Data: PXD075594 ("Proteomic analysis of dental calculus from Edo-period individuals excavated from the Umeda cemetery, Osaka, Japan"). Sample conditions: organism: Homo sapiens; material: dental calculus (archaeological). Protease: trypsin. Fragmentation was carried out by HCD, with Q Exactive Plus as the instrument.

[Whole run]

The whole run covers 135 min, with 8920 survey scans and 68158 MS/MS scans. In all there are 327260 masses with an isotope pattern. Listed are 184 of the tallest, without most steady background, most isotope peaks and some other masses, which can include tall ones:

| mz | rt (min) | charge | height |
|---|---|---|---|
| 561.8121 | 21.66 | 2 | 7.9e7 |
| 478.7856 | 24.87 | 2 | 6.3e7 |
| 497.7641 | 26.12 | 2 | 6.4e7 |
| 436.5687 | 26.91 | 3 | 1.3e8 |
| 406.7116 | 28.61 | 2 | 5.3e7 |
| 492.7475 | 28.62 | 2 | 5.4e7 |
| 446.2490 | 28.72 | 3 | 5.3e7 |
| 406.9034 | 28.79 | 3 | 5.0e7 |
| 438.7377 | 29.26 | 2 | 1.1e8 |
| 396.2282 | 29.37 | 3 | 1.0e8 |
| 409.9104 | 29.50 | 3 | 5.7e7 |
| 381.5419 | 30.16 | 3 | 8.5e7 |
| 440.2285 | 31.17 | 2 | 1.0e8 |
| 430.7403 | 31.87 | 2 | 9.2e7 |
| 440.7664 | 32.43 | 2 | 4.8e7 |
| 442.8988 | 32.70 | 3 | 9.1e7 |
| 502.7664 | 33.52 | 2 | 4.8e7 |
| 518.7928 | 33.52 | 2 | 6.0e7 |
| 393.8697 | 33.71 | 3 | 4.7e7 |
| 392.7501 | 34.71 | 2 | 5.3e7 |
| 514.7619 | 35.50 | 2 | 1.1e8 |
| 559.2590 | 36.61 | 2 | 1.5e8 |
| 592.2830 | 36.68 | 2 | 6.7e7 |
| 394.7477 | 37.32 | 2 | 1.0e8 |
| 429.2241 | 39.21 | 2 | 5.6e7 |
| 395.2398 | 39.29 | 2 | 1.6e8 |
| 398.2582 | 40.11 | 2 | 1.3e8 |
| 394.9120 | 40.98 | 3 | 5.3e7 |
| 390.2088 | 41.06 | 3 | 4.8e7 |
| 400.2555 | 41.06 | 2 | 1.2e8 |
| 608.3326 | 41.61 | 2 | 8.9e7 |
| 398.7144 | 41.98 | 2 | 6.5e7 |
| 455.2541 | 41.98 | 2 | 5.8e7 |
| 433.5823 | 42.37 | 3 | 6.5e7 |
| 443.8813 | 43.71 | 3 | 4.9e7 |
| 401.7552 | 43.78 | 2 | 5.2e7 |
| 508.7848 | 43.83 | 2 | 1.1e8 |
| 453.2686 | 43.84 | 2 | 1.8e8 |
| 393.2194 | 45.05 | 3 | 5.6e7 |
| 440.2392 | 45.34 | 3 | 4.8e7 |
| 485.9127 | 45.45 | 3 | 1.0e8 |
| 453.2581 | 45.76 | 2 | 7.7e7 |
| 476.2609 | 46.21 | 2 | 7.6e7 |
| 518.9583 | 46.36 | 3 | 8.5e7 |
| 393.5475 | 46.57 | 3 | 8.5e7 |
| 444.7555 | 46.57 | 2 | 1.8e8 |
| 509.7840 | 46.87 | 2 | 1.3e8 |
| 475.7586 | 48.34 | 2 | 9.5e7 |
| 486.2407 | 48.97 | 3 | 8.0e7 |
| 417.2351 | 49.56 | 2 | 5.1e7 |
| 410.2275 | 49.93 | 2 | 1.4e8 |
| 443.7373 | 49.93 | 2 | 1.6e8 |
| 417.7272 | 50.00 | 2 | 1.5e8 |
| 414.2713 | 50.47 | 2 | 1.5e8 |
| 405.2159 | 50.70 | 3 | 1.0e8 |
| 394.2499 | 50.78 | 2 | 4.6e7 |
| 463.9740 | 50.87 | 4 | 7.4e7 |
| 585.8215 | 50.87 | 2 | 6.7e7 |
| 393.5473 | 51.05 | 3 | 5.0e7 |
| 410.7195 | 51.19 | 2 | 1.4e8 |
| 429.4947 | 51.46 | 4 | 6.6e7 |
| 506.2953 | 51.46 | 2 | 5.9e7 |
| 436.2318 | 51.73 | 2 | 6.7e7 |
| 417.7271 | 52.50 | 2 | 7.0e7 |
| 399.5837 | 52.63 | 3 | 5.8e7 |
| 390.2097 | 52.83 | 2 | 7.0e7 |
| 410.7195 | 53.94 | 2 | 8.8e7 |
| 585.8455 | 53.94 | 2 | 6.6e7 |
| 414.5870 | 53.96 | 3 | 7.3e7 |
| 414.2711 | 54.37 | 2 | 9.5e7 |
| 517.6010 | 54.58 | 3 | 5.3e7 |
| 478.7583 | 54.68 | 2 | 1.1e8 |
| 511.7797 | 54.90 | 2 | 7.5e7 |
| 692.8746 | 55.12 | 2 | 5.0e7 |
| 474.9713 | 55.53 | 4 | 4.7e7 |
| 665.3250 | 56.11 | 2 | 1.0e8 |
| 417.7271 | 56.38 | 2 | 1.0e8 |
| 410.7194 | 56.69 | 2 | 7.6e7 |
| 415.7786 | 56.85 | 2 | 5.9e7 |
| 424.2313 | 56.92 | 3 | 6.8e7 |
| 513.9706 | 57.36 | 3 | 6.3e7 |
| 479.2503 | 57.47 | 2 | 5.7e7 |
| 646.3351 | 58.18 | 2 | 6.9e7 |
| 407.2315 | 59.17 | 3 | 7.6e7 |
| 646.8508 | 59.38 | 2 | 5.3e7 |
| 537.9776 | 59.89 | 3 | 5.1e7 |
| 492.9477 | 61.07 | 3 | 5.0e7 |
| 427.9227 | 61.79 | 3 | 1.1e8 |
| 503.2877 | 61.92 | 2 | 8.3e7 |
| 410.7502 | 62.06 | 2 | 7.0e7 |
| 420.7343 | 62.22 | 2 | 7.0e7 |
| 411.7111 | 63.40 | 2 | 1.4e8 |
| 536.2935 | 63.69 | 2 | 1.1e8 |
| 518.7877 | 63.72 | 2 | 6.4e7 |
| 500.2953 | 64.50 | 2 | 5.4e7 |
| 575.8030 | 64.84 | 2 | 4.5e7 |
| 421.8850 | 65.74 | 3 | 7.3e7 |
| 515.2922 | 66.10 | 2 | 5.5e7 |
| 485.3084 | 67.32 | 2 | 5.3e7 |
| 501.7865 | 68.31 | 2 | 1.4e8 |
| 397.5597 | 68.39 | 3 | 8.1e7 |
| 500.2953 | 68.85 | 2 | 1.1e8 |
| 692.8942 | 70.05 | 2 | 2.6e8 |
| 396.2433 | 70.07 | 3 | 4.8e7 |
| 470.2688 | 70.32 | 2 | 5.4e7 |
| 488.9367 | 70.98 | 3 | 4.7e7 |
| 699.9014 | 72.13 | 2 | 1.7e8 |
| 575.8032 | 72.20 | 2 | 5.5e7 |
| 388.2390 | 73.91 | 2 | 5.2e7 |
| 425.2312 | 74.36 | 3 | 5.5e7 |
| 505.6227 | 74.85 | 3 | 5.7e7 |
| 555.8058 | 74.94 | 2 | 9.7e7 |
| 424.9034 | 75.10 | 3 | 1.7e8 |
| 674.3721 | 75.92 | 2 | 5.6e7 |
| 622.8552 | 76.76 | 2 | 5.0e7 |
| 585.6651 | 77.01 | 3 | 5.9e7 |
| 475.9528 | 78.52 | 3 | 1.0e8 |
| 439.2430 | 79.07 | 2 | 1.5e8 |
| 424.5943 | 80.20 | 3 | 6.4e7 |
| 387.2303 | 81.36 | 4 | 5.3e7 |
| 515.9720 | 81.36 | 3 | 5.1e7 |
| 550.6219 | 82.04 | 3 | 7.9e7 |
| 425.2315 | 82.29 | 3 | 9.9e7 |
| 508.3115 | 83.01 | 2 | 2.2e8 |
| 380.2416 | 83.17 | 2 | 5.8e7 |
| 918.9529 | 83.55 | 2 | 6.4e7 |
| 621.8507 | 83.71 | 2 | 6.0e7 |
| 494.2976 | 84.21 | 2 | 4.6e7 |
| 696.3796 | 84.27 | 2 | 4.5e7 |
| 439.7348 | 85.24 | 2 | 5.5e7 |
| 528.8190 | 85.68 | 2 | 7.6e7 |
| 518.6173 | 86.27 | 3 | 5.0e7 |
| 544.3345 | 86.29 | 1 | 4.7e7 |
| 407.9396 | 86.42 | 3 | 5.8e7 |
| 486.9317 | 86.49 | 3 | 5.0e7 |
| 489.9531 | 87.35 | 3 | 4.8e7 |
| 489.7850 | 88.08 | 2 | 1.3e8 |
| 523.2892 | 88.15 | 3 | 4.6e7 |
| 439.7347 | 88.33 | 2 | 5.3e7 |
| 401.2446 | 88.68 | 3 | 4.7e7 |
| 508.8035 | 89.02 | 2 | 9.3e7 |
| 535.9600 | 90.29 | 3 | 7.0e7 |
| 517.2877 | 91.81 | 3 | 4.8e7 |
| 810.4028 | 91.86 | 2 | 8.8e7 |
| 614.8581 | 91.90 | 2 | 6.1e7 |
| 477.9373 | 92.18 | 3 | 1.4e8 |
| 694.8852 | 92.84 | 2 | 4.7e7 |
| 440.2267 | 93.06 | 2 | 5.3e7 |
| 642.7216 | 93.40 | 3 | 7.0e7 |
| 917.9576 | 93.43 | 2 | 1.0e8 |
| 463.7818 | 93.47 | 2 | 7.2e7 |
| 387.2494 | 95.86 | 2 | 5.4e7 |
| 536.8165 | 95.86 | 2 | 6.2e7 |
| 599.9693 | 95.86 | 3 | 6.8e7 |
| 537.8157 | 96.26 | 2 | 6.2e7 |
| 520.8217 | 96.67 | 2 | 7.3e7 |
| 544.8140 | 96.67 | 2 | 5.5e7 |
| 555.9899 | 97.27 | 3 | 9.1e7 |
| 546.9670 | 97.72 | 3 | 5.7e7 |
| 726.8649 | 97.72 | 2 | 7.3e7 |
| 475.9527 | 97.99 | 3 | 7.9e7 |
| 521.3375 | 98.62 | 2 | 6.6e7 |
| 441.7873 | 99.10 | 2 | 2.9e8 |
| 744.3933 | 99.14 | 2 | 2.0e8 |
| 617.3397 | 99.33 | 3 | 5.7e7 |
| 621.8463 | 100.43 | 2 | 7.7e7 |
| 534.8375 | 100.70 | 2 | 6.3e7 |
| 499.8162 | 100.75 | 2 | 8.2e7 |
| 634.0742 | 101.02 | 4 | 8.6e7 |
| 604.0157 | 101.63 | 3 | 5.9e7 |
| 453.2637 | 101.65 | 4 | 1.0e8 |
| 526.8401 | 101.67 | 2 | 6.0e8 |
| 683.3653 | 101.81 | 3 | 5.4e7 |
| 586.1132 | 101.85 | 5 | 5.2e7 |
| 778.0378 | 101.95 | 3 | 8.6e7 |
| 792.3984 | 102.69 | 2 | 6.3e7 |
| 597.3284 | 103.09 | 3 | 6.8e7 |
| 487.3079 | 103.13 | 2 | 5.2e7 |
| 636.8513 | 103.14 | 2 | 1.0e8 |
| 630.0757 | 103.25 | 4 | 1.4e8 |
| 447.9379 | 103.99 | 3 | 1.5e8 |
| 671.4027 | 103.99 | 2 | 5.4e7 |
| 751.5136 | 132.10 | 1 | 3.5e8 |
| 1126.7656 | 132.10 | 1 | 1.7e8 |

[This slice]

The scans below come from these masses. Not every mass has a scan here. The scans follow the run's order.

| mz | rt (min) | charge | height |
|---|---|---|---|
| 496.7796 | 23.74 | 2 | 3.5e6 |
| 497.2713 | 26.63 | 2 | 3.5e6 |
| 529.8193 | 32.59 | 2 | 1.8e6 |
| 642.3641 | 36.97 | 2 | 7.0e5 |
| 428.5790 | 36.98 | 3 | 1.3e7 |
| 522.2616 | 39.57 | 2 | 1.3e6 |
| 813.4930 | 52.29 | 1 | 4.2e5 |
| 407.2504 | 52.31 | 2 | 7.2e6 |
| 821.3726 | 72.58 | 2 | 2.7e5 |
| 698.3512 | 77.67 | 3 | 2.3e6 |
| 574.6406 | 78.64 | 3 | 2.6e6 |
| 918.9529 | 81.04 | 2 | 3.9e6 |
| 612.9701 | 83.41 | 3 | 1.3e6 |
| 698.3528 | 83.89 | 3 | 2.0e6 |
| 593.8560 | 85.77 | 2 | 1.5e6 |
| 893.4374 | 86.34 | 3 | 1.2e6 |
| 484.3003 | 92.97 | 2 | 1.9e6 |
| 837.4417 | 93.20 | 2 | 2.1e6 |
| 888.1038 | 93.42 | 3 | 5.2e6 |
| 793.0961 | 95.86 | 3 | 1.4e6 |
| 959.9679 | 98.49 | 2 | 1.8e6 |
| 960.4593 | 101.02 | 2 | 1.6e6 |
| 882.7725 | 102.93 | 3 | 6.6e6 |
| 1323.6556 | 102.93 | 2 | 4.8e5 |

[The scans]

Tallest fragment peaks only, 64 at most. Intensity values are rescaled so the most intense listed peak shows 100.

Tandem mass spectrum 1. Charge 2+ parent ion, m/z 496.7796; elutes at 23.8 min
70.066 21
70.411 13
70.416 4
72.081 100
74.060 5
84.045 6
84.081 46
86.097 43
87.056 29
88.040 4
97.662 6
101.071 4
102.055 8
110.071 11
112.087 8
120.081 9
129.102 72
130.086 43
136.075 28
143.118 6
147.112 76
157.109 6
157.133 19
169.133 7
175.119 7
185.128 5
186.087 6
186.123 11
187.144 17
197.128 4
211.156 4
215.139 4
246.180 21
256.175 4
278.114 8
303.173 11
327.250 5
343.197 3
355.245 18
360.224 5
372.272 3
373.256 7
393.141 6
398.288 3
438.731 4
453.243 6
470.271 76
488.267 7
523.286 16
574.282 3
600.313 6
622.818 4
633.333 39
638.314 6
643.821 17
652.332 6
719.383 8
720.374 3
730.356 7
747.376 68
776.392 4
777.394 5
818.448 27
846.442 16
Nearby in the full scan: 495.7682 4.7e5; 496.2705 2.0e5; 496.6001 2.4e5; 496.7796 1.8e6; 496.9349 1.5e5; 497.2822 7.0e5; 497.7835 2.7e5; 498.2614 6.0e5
Fragment annotation: {"147.112": "y1", "246.180": "y2", "360.224": "y3", "523.286": "y4", "638.314": "y5", "256.175": "b2", "355.245": "b3", "470.271": "b4", "633.333": "b5", "747.376": "b6", "846.442": "b7", "129.102": "y1-H2O", "130.086": "y1-NH3", "343.197": "y3-NH3", "453.243": "b4-NH3", "730.356": "b6-NH3", "327.250": "a3", "719.383": "a6", "818.448": "a7", "488.267": "precursor-NH3 2+", "278.114": "int(YN)", "393.141": "int(DYN)", "72.081": "immonium V", "84.081": "immonium K-NH3", "87.056": "immonium N", "88.040": "immonium D", "112.087": "immonium R-NH3", "136.075": "immonium Y"}
Peptide: RVVDYNVK [high]

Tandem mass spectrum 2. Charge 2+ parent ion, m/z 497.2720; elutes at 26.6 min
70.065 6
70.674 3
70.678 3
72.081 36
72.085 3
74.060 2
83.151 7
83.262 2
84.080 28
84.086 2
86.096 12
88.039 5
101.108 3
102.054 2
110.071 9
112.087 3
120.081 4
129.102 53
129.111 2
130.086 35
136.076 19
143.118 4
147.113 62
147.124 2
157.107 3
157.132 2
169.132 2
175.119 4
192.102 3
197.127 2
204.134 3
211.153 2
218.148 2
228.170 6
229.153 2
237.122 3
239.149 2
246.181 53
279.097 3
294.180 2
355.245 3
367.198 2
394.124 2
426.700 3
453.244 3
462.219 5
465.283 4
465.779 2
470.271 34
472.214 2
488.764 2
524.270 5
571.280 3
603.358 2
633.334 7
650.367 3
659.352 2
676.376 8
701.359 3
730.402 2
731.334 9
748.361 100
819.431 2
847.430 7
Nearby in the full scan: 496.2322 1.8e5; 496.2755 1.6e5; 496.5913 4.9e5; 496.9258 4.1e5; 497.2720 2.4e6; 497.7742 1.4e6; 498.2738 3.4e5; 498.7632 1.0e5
Against scan 1, the neutral mass is about 0.98 Da heavier. Recurring here: scan 1's b3, b4, b5, y1 and y2. Moved by the same mass: that scan's b6 to 748.361, b7 to 847.430, y4 to 524.270.
Fragment annotation: {"147.113": "y1", "246.181": "y2", "524.270": "y4", "355.245": "b3", "470.271": "b4", "633.334": "b5", "748.361": "b6", "847.430": "b7", "129.102": "y1-H2O", "130.086": "y1-NH3", "228.170": "y2-H2O", "229.153": "y2-NH3", "819.431": "y7-H2O", "239.149": "b2-NH3", "453.244": "b4-NH3", "731.334": "b6-NH3", "129.111": "a1", "279.097": "int(DY)", "394.124": "int(DYN(deam))", "72.081": "immonium V", "84.080": "immonium K-NH3", "88.039": "immonium D", "101.108": "immonium K", "112.087": "immonium R-NH3", "136.076": "immonium Y"}
Peptide: RVVDYN(deam)VK [high]

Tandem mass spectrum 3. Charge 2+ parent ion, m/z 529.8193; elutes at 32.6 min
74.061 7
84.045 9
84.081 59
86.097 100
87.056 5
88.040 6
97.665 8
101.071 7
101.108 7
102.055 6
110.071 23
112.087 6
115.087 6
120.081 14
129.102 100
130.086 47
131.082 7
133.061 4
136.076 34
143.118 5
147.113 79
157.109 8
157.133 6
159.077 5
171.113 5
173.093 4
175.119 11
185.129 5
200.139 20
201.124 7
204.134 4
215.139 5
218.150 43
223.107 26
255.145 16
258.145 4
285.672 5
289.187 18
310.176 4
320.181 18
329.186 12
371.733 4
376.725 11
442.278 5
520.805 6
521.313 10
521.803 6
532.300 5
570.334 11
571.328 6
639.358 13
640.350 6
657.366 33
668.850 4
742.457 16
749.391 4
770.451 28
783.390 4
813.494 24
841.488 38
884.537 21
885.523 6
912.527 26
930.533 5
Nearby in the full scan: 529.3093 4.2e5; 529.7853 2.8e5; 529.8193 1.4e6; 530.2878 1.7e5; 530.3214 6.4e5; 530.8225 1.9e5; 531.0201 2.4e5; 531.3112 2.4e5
Fragment annotation: {"147.113": "y1", "218.150": "y2", "289.187": "y3", "442.278": "b4", "570.334": "b5", "285.672": "b5 2+", "657.366": "b6", "329.186": "b6 2+", "770.451": "b7", "841.488": "b8", "912.527": "b9", "129.102": "y1-H2O", "130.086": "y1-NH3", "200.139": "y2-H2O", "201.124": "y2-NH3", "639.358": "b6-H2O", "320.181": "b6-H2O 2+", "376.725": "b7-H2O 2+", "742.457": "a7", "813.494": "a8", "157.133": "int(LA-CO)", "185.129": "int(LA)", "215.139": "int(TL)", "74.061": "immonium T", "84.045": "immonium Q-NH3", "84.081": "immonium K-NH3", "86.097": "immonium L/I", "101.071": "immonium Q", "101.108": "immonium K", "112.087": "immonium R-NH3"}
Peptide: RTLAQSLAAK [fairly high]

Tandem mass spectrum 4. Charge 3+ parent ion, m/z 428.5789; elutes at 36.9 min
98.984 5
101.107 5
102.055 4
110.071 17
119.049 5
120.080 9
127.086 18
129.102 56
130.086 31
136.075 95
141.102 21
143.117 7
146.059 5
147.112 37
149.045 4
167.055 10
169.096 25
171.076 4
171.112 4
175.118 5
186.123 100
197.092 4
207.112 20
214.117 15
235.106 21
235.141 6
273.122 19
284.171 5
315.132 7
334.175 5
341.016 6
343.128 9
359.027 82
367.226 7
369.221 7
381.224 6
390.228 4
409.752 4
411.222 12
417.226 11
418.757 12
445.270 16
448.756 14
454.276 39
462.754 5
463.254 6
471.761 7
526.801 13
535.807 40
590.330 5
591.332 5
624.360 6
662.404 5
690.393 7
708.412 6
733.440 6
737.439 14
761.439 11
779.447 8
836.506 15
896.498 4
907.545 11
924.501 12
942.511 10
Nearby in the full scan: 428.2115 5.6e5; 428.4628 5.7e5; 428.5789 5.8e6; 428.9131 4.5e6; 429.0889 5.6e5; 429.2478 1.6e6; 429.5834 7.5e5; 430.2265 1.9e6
Fragment annotation: {"147.112": "y1", "284.171": "y2", "381.224": "y3", "624.360": "y5", "737.439": "y6", "369.221": "y6 2+", "836.506": "y7", "418.757": "y7 2+", "907.545": "y8", "454.276": "y8 2+", "535.807": "y9 2+", "214.117": "b2", "129.102": "y1-H2O", "130.086": "y1-NH3", "409.752": "y7-H2O 2+", "445.270": "y8-H2O 2+", "526.801": "y9-H2O 2+", "197.092": "b2-NH3", "186.123": "a2", "143.117": "int(AV-CO)", "171.112": "int(AV)", "207.112": "int(YA-CO)", "235.106": "int(YA)", "334.175": "int(VYA)", "101.107": "immonium K", "110.071": "immonium H", "136.075": "immonium Y"}
Peptide: NVYAVIRSPHK [high]

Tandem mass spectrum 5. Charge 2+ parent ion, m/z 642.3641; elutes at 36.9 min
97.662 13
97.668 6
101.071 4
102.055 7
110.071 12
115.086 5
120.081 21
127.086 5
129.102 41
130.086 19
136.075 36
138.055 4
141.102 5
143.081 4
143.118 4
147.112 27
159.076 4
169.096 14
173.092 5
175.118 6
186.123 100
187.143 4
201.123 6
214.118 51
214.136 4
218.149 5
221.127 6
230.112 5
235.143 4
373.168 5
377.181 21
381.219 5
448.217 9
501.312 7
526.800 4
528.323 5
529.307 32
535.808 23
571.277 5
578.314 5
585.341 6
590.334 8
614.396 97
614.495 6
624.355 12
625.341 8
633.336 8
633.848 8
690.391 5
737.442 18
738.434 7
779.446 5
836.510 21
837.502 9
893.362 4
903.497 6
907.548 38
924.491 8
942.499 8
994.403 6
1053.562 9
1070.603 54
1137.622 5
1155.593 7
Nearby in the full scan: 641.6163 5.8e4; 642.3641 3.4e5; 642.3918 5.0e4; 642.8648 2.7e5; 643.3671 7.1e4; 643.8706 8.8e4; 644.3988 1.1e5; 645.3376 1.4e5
Same neutral mass as scan 4, in a different charge state and at about the same time. Shared peaks include scan 4's b2, y1, y3, y5, y6, y7, y8 and y9 2+.
Fragment annotation: {"147.112": "y1", "381.219": "y3", "624.355": "y5", "737.442": "y6", "836.510": "y7", "907.548": "y8", "1070.603": "y9", "535.808": "y9 2+", "585.341": "y10 2+", "214.118": "b2", "377.181": "b3", "448.217": "b4", "903.497": "b8", "1137.622": "b10", "129.102": "y1-H2O", "130.086": "y1-NH3", "526.800": "y9-H2O 2+", "186.123": "a2", "633.848": "precursor-NH3 2+", "110.071": "immonium H", "136.075": "immonium Y"}
Peptide: NVYAVIRSPHK [high]

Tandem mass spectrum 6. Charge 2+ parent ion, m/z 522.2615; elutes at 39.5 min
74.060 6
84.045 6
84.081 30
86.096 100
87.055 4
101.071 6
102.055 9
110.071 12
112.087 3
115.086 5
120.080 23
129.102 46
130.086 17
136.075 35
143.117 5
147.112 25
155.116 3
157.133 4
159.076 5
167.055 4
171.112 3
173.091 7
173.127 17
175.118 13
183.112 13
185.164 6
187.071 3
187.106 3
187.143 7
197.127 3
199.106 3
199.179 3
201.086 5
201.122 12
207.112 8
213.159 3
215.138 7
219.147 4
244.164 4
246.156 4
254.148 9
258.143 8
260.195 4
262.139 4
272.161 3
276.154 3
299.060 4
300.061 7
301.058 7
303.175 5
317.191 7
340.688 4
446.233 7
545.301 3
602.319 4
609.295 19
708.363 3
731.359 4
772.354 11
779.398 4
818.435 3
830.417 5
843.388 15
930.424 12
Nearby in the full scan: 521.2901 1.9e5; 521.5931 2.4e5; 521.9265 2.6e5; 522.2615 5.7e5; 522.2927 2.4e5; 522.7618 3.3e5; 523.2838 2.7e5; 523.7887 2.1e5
Fragment annotation: {"175.118": "y1", "246.156": "y2", "317.191": "y3", "446.233": "y4", "609.295": "y5", "772.354": "y6", "843.388": "y7", "930.424": "y8", "201.122": "b2", "272.161": "b3", "183.112": "b2-H2O", "254.148": "b3-H2O", "173.127": "a2", "244.164": "a3", "159.076": "int(SA)", "173.091": "int(EA-CO)", "201.086": "int(EA)", "84.045": "immonium E-H2O", "86.096": "immonium L/I", "102.055": "immonium E", "112.087": "immonium R-NH3", "136.075": "immonium Y"}
Peptide: LSAYYEAAR [high]

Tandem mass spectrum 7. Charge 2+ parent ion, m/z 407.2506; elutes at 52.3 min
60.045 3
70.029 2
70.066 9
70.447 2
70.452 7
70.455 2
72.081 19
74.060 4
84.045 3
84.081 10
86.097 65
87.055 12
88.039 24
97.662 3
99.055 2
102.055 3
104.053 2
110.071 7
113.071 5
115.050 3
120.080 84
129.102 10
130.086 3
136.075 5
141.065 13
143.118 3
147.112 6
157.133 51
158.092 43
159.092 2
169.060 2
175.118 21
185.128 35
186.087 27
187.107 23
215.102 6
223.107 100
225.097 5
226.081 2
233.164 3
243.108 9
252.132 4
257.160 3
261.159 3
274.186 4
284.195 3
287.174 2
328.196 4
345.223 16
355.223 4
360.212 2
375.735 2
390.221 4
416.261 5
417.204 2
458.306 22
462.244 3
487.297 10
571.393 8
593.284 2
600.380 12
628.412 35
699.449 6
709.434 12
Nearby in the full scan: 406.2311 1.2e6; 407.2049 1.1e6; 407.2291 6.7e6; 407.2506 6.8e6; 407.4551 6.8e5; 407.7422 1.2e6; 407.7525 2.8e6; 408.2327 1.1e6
Fragment annotation: {"175.118": "y1", "274.186": "y2", "345.223": "y3", "458.306": "y4", "571.393": "y5", "628.412": "y6", "699.449": "y7", "186.087": "b2", "243.108": "b3", "257.160": "y2-NH3", "328.196": "y3-NH3", "169.060": "b2-NH3", "225.097": "b3-H2O", "226.081": "b3-NH3", "87.055": "a1", "158.092": "a2", "284.195": "int(GLL)", "72.081": "immonium V", "86.097": "immonium L/I"}
Peptide: NAGLLAVR [high]

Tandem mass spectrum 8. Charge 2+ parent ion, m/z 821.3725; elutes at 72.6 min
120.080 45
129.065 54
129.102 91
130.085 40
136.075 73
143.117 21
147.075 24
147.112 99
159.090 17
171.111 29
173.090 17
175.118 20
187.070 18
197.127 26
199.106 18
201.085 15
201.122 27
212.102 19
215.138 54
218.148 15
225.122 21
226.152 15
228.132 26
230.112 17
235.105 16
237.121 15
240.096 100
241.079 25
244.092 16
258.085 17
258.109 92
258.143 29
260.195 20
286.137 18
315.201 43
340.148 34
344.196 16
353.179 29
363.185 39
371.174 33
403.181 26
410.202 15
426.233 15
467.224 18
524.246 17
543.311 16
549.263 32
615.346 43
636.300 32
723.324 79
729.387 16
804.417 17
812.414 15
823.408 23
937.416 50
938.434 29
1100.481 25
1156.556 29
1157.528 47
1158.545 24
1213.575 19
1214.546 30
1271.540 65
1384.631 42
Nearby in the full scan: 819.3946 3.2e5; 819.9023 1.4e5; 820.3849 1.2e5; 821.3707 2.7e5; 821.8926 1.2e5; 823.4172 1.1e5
Fragment annotation: {"147.112": "y1", "363.185": "y3", "549.263": "y4", "636.300": "y5", "723.324": "y6", "937.416": "y8", "1100.481": "y9", "1214.546": "y11", "1271.540": "y12", "1384.631": "y13", "258.109": "b2", "129.102": "y1-H2O", "130.085": "y1-NH3", "258.143": "y2-H2O", "403.181": "y7-NH3 2+", "240.096": "b2-H2O", "241.079": "b2-NH3", "353.179": "b3-H2O", "410.202": "b4-H2O", "467.224": "b5-H2O", "524.246": "b6-H2O", "230.112": "a2", "143.117": "int(LG-CO)", "171.111": "int(LG)", "228.132": "int(LGG)", "136.075": "immonium Y", "159.090": "immonium W"}
Peptide: EQLGGGYDVSSWSEK [high]

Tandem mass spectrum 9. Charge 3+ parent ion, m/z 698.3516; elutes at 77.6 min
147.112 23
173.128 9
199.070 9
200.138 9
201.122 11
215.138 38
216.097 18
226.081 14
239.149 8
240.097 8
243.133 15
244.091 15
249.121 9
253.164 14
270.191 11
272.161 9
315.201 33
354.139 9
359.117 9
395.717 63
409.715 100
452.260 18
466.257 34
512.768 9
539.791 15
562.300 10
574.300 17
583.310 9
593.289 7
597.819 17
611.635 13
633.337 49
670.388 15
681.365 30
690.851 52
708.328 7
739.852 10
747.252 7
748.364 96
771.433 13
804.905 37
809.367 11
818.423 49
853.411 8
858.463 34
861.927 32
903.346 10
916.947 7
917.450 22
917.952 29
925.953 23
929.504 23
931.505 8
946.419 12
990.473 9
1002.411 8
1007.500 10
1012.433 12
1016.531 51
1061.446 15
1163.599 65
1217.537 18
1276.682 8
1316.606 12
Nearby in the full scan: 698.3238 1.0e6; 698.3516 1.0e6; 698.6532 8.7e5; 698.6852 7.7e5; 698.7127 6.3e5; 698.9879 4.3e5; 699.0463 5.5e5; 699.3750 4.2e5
Fragment annotation: {"395.717": "y7 2+", "512.768": "y9 2+", "562.300": "y10 2+", "597.819": "y11 2+", "633.337": "y12 2+", "690.851": "y13 2+", "748.364": "y14 2+", "804.905": "y15 2+", "861.927": "y16 2+", "925.953": "y17 2+", "990.473": "y18 2+", "243.133": "b2", "1007.500": "y9-NH3", "739.852": "y14-NH3 2+", "853.411": "y16-NH3 2+", "916.947": "y17-H2O 2+", "917.450": "y17-NH3 2+", "215.138": "a2", "917.952": "y17-NH3 2+ 13C"}
Peptide: IEQNLDDAAVYAGRSAFPR [high]

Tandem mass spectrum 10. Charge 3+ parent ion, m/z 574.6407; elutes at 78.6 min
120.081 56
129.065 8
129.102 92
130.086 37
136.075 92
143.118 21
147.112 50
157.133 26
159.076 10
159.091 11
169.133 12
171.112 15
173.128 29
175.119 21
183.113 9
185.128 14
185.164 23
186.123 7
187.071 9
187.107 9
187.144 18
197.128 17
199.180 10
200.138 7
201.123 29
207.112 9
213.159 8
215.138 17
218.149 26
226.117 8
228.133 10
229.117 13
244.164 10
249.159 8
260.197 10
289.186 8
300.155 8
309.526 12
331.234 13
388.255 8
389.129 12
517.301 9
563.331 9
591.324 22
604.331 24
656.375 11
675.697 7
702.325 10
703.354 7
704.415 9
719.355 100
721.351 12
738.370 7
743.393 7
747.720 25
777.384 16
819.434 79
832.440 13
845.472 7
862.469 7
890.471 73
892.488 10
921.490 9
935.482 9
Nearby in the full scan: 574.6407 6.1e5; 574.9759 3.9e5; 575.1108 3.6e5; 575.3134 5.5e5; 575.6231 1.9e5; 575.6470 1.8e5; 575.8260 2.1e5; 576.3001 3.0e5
Fragment annotation: -
Peptide: unidentified

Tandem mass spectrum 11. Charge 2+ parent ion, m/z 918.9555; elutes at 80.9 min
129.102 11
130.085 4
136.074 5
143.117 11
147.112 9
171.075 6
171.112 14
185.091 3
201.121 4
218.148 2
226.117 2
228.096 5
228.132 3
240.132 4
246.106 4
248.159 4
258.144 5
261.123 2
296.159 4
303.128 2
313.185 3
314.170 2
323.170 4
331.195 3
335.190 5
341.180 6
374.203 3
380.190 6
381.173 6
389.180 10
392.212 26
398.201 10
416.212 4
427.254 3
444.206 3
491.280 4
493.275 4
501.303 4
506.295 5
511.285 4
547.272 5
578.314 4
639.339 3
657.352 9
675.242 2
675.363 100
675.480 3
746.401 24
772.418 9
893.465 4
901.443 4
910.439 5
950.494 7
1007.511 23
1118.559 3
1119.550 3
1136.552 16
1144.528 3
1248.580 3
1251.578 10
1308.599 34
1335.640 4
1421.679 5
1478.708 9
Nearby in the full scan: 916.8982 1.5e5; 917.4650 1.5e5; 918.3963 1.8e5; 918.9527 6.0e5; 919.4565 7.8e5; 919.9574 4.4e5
Fragment annotation: {"147.112": "y1", "248.159": "y2", "335.190": "y3", "392.212": "y4", "491.280": "y5", "578.314": "y6", "675.363": "y7", "746.401": "y8", "893.465": "y9", "950.494": "y10", "1007.511": "y11", "1136.552": "y12", "1251.578": "y13", "1308.599": "y14", "1421.679": "y15", "1478.708": "y16", "171.112": "b2", "258.144": "b3", "416.212": "b5", "129.102": "y1-H2O", "130.085": "y1-NH3", "374.203": "y4-H2O", "657.352": "y7-H2O", "240.132": "b3-H2O", "341.180": "b4-H2O", "398.201": "b5-H2O", "511.285": "b6-H2O", "1144.528": "b13-H2O", "143.117": "a2", "910.439": "precursor-NH3 2+", "185.091": "int(PS)", "201.121": "int(LS)", "228.096": "int(STG-H2O)", "228.132": "int(GLG)", "246.106": "int(STG)"}
Peptide: GLSTGLGDEGGFAPSVGSTK [high]

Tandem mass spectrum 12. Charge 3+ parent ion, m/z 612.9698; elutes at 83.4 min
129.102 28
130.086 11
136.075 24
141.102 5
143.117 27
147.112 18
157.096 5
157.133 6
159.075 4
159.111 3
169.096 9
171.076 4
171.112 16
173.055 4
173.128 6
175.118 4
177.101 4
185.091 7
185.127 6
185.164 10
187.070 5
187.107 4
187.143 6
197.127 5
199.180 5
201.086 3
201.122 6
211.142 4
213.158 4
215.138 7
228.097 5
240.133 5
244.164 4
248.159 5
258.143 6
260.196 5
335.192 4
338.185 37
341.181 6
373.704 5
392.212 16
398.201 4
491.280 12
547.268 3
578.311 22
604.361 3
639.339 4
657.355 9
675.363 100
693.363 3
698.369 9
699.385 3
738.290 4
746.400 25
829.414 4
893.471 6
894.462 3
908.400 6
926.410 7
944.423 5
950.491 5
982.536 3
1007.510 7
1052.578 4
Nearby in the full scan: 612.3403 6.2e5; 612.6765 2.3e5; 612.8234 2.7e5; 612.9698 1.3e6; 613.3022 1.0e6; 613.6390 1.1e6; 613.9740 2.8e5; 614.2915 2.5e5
The same neutral mass as scan 11, in a different charge state, but 2 min later. The peaks in common include scan 11's y4, y5, y6, y7, y8, y9, y10 and y11.
Fragment annotation: {"147.112": "y1", "248.159": "y2", "335.192": "y3", "392.212": "y4", "491.280": "y5", "578.311": "y6", "675.363": "y7", "338.185": "y7 2+", "746.400": "y8", "373.704": "y8 2+", "893.471": "y9", "950.491": "y10", "1007.510": "y11", "171.112": "b2", "258.143": "b3", "944.423": "b11", "129.102": "y1-H2O", "130.086": "y1-NH3", "657.355": "y7-H2O", "240.133": "b3-H2O", "341.181": "b4-H2O", "398.201": "b5-H2O", "926.410": "b11-H2O", "143.117": "a2", "141.102": "int(AP-CO)", "157.096": "int(VG)", "159.075": "int(TG)", "159.111": "int(SV-CO)", "169.096": "int(AP)", "173.055": "int(GD)", "173.128": "int(LS-CO)", "185.091": "int(PS)", "187.070": "int(EG)", "187.107": "int(SV)", "201.122": "int(LS)"}
Peptide: GLSTGLGDEGGFAPSVGSTK [high]

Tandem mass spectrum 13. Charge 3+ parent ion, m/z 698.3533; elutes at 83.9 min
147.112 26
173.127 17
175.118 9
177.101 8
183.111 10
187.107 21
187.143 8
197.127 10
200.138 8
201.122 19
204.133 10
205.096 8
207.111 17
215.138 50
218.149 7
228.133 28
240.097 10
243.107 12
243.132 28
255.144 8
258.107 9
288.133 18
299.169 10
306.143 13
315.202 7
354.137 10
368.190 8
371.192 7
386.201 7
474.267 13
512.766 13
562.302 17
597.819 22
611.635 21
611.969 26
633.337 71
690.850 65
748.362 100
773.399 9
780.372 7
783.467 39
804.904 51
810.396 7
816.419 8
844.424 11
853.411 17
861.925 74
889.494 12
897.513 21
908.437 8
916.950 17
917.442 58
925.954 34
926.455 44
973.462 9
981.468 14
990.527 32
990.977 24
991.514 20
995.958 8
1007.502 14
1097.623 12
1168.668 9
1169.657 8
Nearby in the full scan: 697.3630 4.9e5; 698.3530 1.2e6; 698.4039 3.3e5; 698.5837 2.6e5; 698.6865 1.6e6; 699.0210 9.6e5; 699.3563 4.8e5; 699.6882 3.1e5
Same precursor as scan 9, but 6 min later. Recurring here: that scan's y10 2+, y11 2+, y12 2+, y13 2+, y14 2+, y15 2+, y16 2+ and y17 2+.
Fragment annotation: {"175.118": "y1", "512.766": "y9 2+", "562.302": "y10 2+", "597.819": "y11 2+", "633.337": "y12 2+", "690.850": "y13 2+", "748.362": "y14 2+", "804.904": "y15 2+", "861.925": "y16 2+", "925.954": "y17 2+", "243.132": "b2", "371.192": "b3", "255.144": "y2-NH3", "773.399": "y7-NH3", "1007.502": "y9-NH3", "853.411": "y16-NH3 2+", "916.950": "y17-H2O 2+", "917.442": "y17-NH3 2+", "981.468": "y18-H2O 2+", "215.138": "a2", "240.097": "int(EQ-H2O)", "243.107": "int(QN)", "258.107": "int(EQ)", "288.133": "int(SAF-H2O)", "306.143": "int(SAF)", "926.455": "y17 2+ 13C"}
Peptide: IEQNLDDAAVYAGRSAFPR [high]
Likely also present: INASLNPLVAAQGK [z=2] - y1 147.112, y2 204.133, b2 228.133, b3 299.169, b4 386.201, y5 474.267, y8 783.467, y9 897.513, y11 1097.623, y12 1168.668

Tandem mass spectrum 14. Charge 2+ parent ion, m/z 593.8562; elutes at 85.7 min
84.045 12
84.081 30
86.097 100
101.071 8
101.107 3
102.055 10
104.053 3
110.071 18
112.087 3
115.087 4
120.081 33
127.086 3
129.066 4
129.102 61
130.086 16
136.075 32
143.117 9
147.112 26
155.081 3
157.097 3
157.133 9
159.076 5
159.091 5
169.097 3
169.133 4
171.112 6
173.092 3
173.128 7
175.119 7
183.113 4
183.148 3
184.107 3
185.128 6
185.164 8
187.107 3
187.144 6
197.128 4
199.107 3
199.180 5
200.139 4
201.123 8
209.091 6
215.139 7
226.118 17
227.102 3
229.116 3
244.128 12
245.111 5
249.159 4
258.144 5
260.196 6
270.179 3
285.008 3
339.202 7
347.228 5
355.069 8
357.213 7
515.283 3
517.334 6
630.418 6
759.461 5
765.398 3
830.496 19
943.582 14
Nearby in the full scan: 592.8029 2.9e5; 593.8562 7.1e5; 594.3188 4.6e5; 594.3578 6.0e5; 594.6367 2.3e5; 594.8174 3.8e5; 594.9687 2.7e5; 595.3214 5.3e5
Fragment annotation: {"147.112": "y1", "260.196": "y2", "347.228": "y3", "517.334": "y5", "630.418": "y6", "759.461": "y7", "830.496": "y8", "943.582": "y9", "244.128": "b2", "357.213": "b3", "129.102": "y1-H2O", "130.086": "y1-NH3", "226.118": "b2-H2O", "227.102": "b2-NH3", "339.202": "b3-H2O", "258.144": "int(GLS)", "84.045": "immonium E-H2O", "84.081": "immonium K-NH3", "86.097": "immonium L/I", "101.107": "immonium K", "102.055": "immonium E"}
Peptide: DKLAELGLSLK [high]

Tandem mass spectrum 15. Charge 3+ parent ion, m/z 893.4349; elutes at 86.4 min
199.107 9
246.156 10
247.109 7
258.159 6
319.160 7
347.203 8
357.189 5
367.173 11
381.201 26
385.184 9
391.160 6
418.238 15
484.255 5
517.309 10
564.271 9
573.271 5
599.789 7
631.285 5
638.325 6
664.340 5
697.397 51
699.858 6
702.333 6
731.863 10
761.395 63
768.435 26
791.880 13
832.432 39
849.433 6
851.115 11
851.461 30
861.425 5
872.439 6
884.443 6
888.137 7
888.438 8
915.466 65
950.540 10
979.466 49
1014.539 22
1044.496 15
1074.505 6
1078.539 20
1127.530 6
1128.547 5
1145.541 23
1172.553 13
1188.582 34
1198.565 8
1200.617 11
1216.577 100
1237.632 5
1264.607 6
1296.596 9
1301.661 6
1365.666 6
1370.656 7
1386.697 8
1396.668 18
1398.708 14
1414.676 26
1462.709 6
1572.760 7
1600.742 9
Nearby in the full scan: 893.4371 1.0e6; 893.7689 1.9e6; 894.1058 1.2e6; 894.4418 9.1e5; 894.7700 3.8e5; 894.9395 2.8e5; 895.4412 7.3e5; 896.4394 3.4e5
Fragment annotation: {"246.156": "y2", "347.203": "y3", "418.238": "y4", "517.309": "y5", "664.340": "y6", "761.395": "y7", "381.201": "y7 2+", "832.432": "y8", "979.466": "y9", "1078.539": "y10", "1264.607": "y11", "1365.666": "y12", "1462.709": "y13", "731.863": "y13 2+", "915.466": "b9", "1044.496": "b10", "1145.541": "b11", "573.271": "b11 2+", "1216.577": "b12", "1414.676": "b14", "1600.742": "b15", "697.397": "y7-CH4SO", "768.435": "y8-CH4SO", "1014.539": "y10-CH4SO", "1200.617": "y11-CH4SO", "1301.661": "y12-CH4SO", "1398.708": "y13-CH4SO", "699.858": "y13-CH4SO 2+", "1127.530": "b11-H2O", "564.271": "b11-H2O 2+", "1198.565": "b12-H2O", "599.789": "b12-H2O 2+", "1296.596": "b13-NH3", "1396.668": "b14-H2O", "791.880": "b15-H2O 2+", "1188.582": "a12", "1572.760": "a15", "199.107": "int(PT)", "247.109": "int(VM(ox))", "367.173": "int(PTW-H2O)", "385.184": "int(PTW)", "484.255": "int(PTWV)", "631.285": "int(PTWVM(ox))"}
Peptide: AASELGRTEETAPTWVM(ox)APM(ox)VATAR [high]

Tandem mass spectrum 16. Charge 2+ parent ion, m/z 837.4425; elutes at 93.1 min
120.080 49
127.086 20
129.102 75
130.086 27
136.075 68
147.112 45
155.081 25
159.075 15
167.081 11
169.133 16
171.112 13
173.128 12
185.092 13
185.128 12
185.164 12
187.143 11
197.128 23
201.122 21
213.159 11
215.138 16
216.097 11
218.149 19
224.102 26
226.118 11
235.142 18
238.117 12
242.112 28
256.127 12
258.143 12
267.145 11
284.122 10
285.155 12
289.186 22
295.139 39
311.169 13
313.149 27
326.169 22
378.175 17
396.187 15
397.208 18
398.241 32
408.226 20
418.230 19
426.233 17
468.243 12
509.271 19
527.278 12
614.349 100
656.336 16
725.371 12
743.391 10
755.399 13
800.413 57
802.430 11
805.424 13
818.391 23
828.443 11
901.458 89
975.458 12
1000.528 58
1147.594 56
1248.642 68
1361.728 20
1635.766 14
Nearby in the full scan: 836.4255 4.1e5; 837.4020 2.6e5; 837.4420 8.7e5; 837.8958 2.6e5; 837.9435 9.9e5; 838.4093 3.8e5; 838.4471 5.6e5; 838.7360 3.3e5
Fragment annotation: {"147.112": "y1", "218.149": "y2", "289.186": "y3", "418.230": "y4", "614.349": "y6", "743.391": "y7", "800.413": "y8", "901.458": "y9", "1000.528": "y10", "1147.594": "y11", "1248.642": "y12", "1361.728": "y13", "155.081": "b2", "242.112": "b3", "313.149": "b4", "426.233": "b5", "527.278": "b6", "129.102": "y1-H2O", "130.086": "y1-NH3", "201.122": "y2-NH3", "224.102": "b3-H2O", "295.139": "b4-H2O", "408.226": "b5-H2O", "509.271": "b6-H2O", "656.336": "b7-H2O", "755.399": "b8-H2O", "127.086": "a2", "285.155": "a4", "398.241": "a5", "159.075": "int(SA)", "167.081": "int(PS-H2O)", "169.133": "int(PV-CO)", "185.092": "int(PS)", "185.128": "int(AL)", "187.143": "int(LT-CO)", "197.128": "int(PV)", "215.138": "int(LT)", "238.117": "int(PSA-H2O)", "256.127": "int(PSA)", "258.143": "int(VTG)", "284.122": "int(GEP)", "326.169": "int(EPV)", "397.208": "int(PVEA)", "468.243": "int(PVEAA)", "120.080": "immonium F"}
Peptide: GPSALTFVTGEPVEAAK [high]

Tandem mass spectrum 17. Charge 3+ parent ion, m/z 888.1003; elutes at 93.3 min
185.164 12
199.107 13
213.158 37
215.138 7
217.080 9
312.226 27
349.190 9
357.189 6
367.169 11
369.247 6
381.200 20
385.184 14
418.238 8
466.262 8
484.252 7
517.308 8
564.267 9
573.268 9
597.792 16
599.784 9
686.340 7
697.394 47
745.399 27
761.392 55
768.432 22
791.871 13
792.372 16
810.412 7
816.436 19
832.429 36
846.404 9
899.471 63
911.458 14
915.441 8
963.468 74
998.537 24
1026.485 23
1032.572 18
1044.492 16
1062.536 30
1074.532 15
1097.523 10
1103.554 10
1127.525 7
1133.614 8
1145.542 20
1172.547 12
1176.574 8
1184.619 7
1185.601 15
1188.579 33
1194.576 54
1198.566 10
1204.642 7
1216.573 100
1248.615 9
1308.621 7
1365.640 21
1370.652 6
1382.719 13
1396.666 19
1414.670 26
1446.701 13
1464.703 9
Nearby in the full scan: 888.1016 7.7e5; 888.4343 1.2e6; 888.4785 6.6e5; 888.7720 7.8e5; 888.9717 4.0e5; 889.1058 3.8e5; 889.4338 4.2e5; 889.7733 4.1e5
Against scan 15, this peptide measures about 16.00 Da lighter. Shared peaks include that scan's b11 2+, b12, b14, y4, y5, y7, y7 2+ and y8. Moved by the same mass: scan 15's y9 to 963.468, y10 to 1062.536, y11 to 1248.615, y13 to 1446.701.
Fragment annotation: {"418.238": "y4", "517.308": "y5", "761.392": "y7", "381.200": "y7 2+", "832.429": "y8", "963.468": "y9", "1062.536": "y10", "1248.615": "y11", "1446.701": "y13", "915.441": "b9", "1044.492": "b10", "1145.542": "b11", "573.268": "b11 2+", "1216.573": "b12", "1414.670": "b14", "697.394": "y7-CH4SO", "768.432": "y8-CH4SO", "899.471": "y9-CH4SO", "998.537": "y10-CH4SO", "1184.619": "y11-CH4SO", "1382.719": "y13-CH4SO", "1026.485": "b10-H2O", "1127.525": "b11-H2O", "564.267": "b11-H2O 2+", "1198.566": "b12-H2O", "599.784": "b12-H2O 2+", "1396.666": "b14-H2O", "791.871": "b15-H2O 2+", "792.372": "b15-NH3 2+", "1188.579": "a12", "199.107": "int(PT)", "217.080": "int(SE)", "385.184": "int(PTW)", "484.252": "int(PTWV)"}
Peptide: AASELGRTEETAPTWVMAPM(ox)VATAR [fairly high]
Likely also present: VLVVGNPANTNAYIAMK [z=2] - b2 213.158, b3 312.226, y3 349.190, y7 810.412, y8 911.458

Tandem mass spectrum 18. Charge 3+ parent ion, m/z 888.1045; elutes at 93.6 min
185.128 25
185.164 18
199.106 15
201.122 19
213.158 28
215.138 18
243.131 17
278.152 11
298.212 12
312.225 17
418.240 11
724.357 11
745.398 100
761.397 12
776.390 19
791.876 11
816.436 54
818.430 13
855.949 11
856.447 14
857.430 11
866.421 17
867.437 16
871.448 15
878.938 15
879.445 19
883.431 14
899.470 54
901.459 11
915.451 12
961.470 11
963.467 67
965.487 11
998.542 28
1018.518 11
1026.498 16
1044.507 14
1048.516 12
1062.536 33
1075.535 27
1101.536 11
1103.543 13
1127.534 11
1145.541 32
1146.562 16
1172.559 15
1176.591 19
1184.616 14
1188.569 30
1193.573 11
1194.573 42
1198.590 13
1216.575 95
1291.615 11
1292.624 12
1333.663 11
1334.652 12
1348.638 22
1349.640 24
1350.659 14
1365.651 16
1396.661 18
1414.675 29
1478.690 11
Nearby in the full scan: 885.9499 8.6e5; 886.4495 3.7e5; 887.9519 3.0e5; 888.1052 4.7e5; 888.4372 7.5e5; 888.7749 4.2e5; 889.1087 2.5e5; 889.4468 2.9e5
Same precursor as scan 17 and at about the same time. A modification may sit on another residue here, which would move the fragments between the two sites. Recurring here: scan 17's b9, b11, b12, b14, y4, y9 and y10.
Fragment annotation: {"418.240": "y4", "745.398": "y7", "816.436": "y8", "963.467": "y9", "1062.536": "y10", "915.451": "b9", "1145.541": "b11", "1216.575": "b12", "1414.675": "b14", "899.470": "y9-CH4SO", "998.542": "y10-CH4SO", "1184.616": "y11-CH4SO", "1127.534": "b11-H2O", "1396.661": "b14-H2O", "791.876": "b15-H2O 2+"}
Peptide: AASELGRTEETAPTWVM(ox)APMVATAR [fairly high]

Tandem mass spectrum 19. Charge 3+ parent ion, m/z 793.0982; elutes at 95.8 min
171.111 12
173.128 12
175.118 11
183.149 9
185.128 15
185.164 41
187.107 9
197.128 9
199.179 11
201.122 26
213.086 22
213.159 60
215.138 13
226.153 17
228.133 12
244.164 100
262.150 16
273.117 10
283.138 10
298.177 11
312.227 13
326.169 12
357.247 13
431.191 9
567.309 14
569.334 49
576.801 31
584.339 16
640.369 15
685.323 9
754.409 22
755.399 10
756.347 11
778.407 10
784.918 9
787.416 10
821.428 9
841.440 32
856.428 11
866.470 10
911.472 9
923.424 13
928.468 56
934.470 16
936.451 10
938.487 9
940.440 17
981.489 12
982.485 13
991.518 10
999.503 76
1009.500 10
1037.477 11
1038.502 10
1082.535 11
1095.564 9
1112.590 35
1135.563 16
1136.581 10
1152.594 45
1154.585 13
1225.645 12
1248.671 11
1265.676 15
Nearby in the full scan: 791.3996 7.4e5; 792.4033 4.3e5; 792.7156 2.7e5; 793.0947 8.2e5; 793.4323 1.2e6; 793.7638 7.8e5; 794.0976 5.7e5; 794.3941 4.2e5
Fragment annotation: {"244.164": "y2", "357.247": "y3", "569.334": "y5", "640.369": "y6", "754.409": "y7", "841.440": "y8", "928.468": "y9", "999.503": "y10", "1112.590": "y11", "213.159": "b2", "312.227": "b3", "584.339": "b6", "866.470": "b9", "1152.594": "b12", "1265.676": "b13", "226.153": "y2-H2O", "981.489": "y10-H2O", "982.485": "y10-NH3", "1095.564": "y11-NH3", "567.309": "b6-NH3", "1135.563": "b12-NH3", "185.164": "a2", "787.416": "precursor-NH3 3+", "173.128": "int(VT-CO)", "185.128": "int(AL)", "201.122": "int(VT)", "213.086": "int(PD)", "273.117": "int(TGN)", "283.138": "int(NPA)", "326.169": "int(PDI)"}
Peptide: VLVTGNPANTNALIASSNAPDIPK [high]

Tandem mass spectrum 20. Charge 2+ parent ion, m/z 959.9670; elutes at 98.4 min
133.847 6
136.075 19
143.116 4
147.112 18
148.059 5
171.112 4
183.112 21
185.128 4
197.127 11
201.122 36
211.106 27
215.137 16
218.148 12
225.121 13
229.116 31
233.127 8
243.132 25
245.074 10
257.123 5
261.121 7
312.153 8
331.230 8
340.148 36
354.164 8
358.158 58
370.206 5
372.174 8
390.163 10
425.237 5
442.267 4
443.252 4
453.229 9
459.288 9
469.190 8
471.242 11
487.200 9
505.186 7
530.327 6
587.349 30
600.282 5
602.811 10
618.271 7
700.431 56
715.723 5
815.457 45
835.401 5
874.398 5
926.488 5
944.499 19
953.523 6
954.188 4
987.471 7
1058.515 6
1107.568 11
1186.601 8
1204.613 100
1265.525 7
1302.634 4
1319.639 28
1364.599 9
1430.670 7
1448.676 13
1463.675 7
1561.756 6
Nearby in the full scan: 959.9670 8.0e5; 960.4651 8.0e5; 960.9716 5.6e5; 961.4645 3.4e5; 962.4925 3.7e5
Fragment annotation: {"147.112": "y1", "218.148": "y2", "331.230": "y3", "459.288": "y4", "530.327": "y5", "587.349": "y6", "700.431": "y7", "815.457": "y8", "944.499": "y9", "1107.568": "y10", "1204.613": "y11", "602.811": "y11 2+", "1319.639": "y12", "1448.676": "y13", "1561.756": "y14", "229.116": "b2", "358.158": "b3", "471.242": "b4", "600.282": "b5", "442.267": "y4-NH3", "926.488": "y9-H2O", "1186.601": "y11-H2O", "1430.670": "y13-H2O", "211.106": "b2-H2O", "340.148": "b3-H2O", "453.229": "b4-H2O", "201.122": "a2", "143.116": "int(LG-CO)", "171.112": "int(LG)", "185.128": "int(LA)", "215.137": "int(EL-CO)", "225.121": "int(EL-H2O)", "233.127": "int(PY-CO)", "243.132": "int(EL)", "245.074": "int(ED)", "257.123": "int(GAQ)", "261.121": "int(PY)", "354.164": "int(ELE-H2O)", "370.206": "int(LGAQ)", "372.174": "int(ELE)", "390.163": "int(PYE)", "487.200": "int(ELED)", "505.186": "int(EDPY)", "618.271": "int(PYEDL)", "136.075": "immonium Y"}
Peptide: EVELEDPYEDLGAQLAK [high]

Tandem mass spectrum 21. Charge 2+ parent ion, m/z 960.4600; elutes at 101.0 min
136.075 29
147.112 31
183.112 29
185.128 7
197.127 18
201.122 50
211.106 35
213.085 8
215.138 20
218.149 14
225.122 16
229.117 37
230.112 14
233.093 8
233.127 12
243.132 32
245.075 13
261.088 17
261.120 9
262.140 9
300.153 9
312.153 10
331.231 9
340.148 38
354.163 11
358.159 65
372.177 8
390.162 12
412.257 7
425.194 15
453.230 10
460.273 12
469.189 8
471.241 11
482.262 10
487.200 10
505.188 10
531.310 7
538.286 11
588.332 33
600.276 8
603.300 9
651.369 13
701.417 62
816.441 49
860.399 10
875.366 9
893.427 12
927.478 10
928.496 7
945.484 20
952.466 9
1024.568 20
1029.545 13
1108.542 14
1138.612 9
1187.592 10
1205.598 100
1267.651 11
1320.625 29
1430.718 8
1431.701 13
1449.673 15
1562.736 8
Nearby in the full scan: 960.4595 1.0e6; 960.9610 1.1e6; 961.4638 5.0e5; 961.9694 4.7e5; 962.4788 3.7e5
Compared with scan 20, the neutral mass is about 0.99 Da heavier. Shared peaks include that scan's b2, b3, b4, y1, y2 and y3. Shifted by that mass: scan 20's y4 to 460.273, y5 to 531.310, y6 to 588.332, y7 to 701.417, y8 to 816.441.
Fragment annotation: {"147.112": "y1", "218.149": "y2", "331.231": "y3", "460.273": "y4", "531.310": "y5", "588.332": "y6", "701.417": "y7", "816.441": "y8", "945.484": "y9", "1108.542": "y10", "1205.598": "y11", "603.300": "y11 2+", "1320.625": "y12", "1449.673": "y13", "1562.736": "y14", "229.117": "b2", "358.159": "b3", "471.241": "b4", "927.478": "y9-H2O", "1187.592": "y11-H2O", "211.106": "b2-H2O", "340.148": "b3-H2O", "453.230": "b4-H2O", "201.122": "a2", "185.128": "int(LA)", "213.085": "int(DP)", "215.138": "int(EL-CO)", "225.122": "int(EL-H2O)", "233.127": "int(PY-CO)", "243.132": "int(EL)", "245.075": "int(ED)", "261.120": "int(PY)", "354.163": "int(ELE-H2O)", "372.177": "int(ELE)", "390.162": "int(PYE)", "487.200": "int(ELED)", "505.188": "int(EDPY)", "136.075": "immonium Y"}
Peptide: EVELEDPYEDLGAQ(deam)LAK [high]

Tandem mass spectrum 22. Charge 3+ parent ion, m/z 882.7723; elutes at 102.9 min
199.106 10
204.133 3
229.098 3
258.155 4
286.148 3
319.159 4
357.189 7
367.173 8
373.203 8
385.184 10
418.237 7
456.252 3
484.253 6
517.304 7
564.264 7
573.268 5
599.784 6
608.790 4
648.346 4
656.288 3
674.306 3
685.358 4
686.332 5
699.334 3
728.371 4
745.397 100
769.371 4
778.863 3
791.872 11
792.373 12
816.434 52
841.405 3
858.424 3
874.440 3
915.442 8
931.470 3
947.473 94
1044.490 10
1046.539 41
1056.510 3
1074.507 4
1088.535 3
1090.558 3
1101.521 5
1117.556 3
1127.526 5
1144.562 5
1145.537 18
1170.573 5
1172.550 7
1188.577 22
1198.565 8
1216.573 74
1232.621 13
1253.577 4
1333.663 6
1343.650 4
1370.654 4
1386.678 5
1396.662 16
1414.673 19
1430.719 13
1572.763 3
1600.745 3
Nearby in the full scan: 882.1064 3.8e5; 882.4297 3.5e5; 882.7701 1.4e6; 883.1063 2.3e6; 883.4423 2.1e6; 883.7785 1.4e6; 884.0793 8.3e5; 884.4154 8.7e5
Compared with scan 17, this peptide measures about 15.98 Da lighter. Shared peaks include that scan's b9, b10, b11, b11 2+, b12, b14, y4 and y5. Shifted by that mass, divided by the ion's charge: that scan's y7 to 745.397, y7 2+ to 373.203, y8 to 816.434, y9 to 947.473, y10 to 1046.539.
Fragment annotation: {"418.237": "y4", "517.304": "y5", "648.346": "y6", "745.397": "y7", "373.203": "y7 2+", "816.434": "y8", "947.473": "y9", "1046.539": "y10", "1232.621": "y11", "1333.663": "y12", "1430.719": "y13", "685.358": "b7", "915.442": "b9", "1044.490": "b10", "1145.537": "b11", "573.268": "b11 2+", "1216.573": "b12", "608.790": "b12 2+", "1414.673": "b14", "1600.745": "b15", "728.371": "y7-NH3", "769.371": "b8-NH3", "1127.526": "b11-H2O", "564.264": "b11-H2O 2+", "1198.565": "b12-H2O", "599.784": "b12-H2O 2+", "1396.662": "b14-H2O", "791.872": "b15-H2O 2+", "792.373": "b15-NH3 2+", "841.405": "b16-H2O 2+", "1188.577": "a12", "1386.678": "a14", "1572.763": "a15", "199.106": "int(PT)", "229.098": "int(PM)", "258.155": "int(RT)", "367.173": "int(PTW-H2O)", "385.184": "int(PTW)", "456.252": "int(ELGR)", "484.253": "int(PTWV)", "686.332": "int(PTWVMA)"}
Peptide: AASELGRTEETAPTWVMAPMVATAR [high]

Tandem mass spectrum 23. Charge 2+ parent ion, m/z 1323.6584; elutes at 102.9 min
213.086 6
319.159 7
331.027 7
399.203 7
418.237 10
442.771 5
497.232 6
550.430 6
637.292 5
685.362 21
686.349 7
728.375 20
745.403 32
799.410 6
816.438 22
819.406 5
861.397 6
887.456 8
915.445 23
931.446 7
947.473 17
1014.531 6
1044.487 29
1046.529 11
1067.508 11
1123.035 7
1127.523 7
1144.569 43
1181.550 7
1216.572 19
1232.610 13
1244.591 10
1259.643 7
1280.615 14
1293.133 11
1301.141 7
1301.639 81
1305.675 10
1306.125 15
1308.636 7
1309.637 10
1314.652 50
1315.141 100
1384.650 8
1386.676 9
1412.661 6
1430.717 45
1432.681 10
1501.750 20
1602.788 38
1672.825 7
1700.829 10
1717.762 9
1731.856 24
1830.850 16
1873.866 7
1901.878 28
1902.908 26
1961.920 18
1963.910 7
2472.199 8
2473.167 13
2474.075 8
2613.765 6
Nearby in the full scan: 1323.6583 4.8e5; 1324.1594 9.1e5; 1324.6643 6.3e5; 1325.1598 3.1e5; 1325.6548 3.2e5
The same neutral mass as scan 22, at another charge and at about the same time. Shared peaks include scan 22's b12, y4, y7, y8, y9, y10, y11 and y13.
Fragment annotation: {"418.237": "y4", "745.403": "y7", "816.438": "y8", "947.473": "y9", "1046.529": "y10", "1232.610": "y11", "1430.717": "y13", "1501.750": "y14", "1602.788": "y15", "1731.856": "y16", "1961.920": "y18", "1144.569": "y21 2+", "685.362": "b7", "915.445": "b9", "1044.487": "b10", "1216.572": "b12", "1830.850": "b17", "1901.878": "b18", "2472.199": "b24", "728.375": "y7-NH3", "799.410": "y8-NH3", "1127.523": "b11-H2O", "887.456": "a9", "1314.652": "precursor-H2O 2+", "1315.141": "precursor-NH3 2+", "399.203": "int(VMAP)"}
Peptide: AASELGRTEETAPTWVMAPMVATAR [high]

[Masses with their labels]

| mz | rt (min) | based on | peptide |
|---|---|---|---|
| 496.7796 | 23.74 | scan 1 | RVVDYNVK |
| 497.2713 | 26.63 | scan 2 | RVVDYN(deam)VK |
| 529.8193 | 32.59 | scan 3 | RTLAQSLAAK |
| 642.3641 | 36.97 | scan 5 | NVYAVIRSPHK |
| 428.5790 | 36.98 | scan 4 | NVYAVIRSPHK |
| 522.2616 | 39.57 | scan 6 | LSAYYEAAR |
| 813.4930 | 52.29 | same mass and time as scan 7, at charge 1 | NAGLLAVR |
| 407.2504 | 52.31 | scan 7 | NAGLLAVR |
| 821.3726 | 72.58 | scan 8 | EQLGGGYDVSSWSEK |
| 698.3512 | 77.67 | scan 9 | IEQNLDDAAVYAGRSAFPR |
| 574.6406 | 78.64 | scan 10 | not assigned |
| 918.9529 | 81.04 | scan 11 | GLSTGLGDEGGFAPSVGSTK |
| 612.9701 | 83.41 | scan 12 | GLSTGLGDEGGFAPSVGSTK |
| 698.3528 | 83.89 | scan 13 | IEQNLDDAAVYAGRSAFPR |
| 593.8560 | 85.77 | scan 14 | DKLAELGLSLK |
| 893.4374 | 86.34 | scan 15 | AASELGRTEETAPTWVM(ox)APM(ox)VATAR |
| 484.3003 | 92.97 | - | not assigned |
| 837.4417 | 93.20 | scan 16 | GPSALTFVTGEPVEAAK |
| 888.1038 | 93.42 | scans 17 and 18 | AASELGRTEETAPTWVM(ox)APMVATAR |
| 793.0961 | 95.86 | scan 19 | VLVTGNPANTNALIASSNAPDIPK |
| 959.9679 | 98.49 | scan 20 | EVELEDPYEDLGAQLAK |
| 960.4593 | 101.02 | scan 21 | EVELEDPYEDLGAQ(deam)LAK |
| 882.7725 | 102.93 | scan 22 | AASELGRTEETAPTWVMAPMVATAR |
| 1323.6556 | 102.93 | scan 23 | AASELGRTEETAPTWVMAPMVATAR |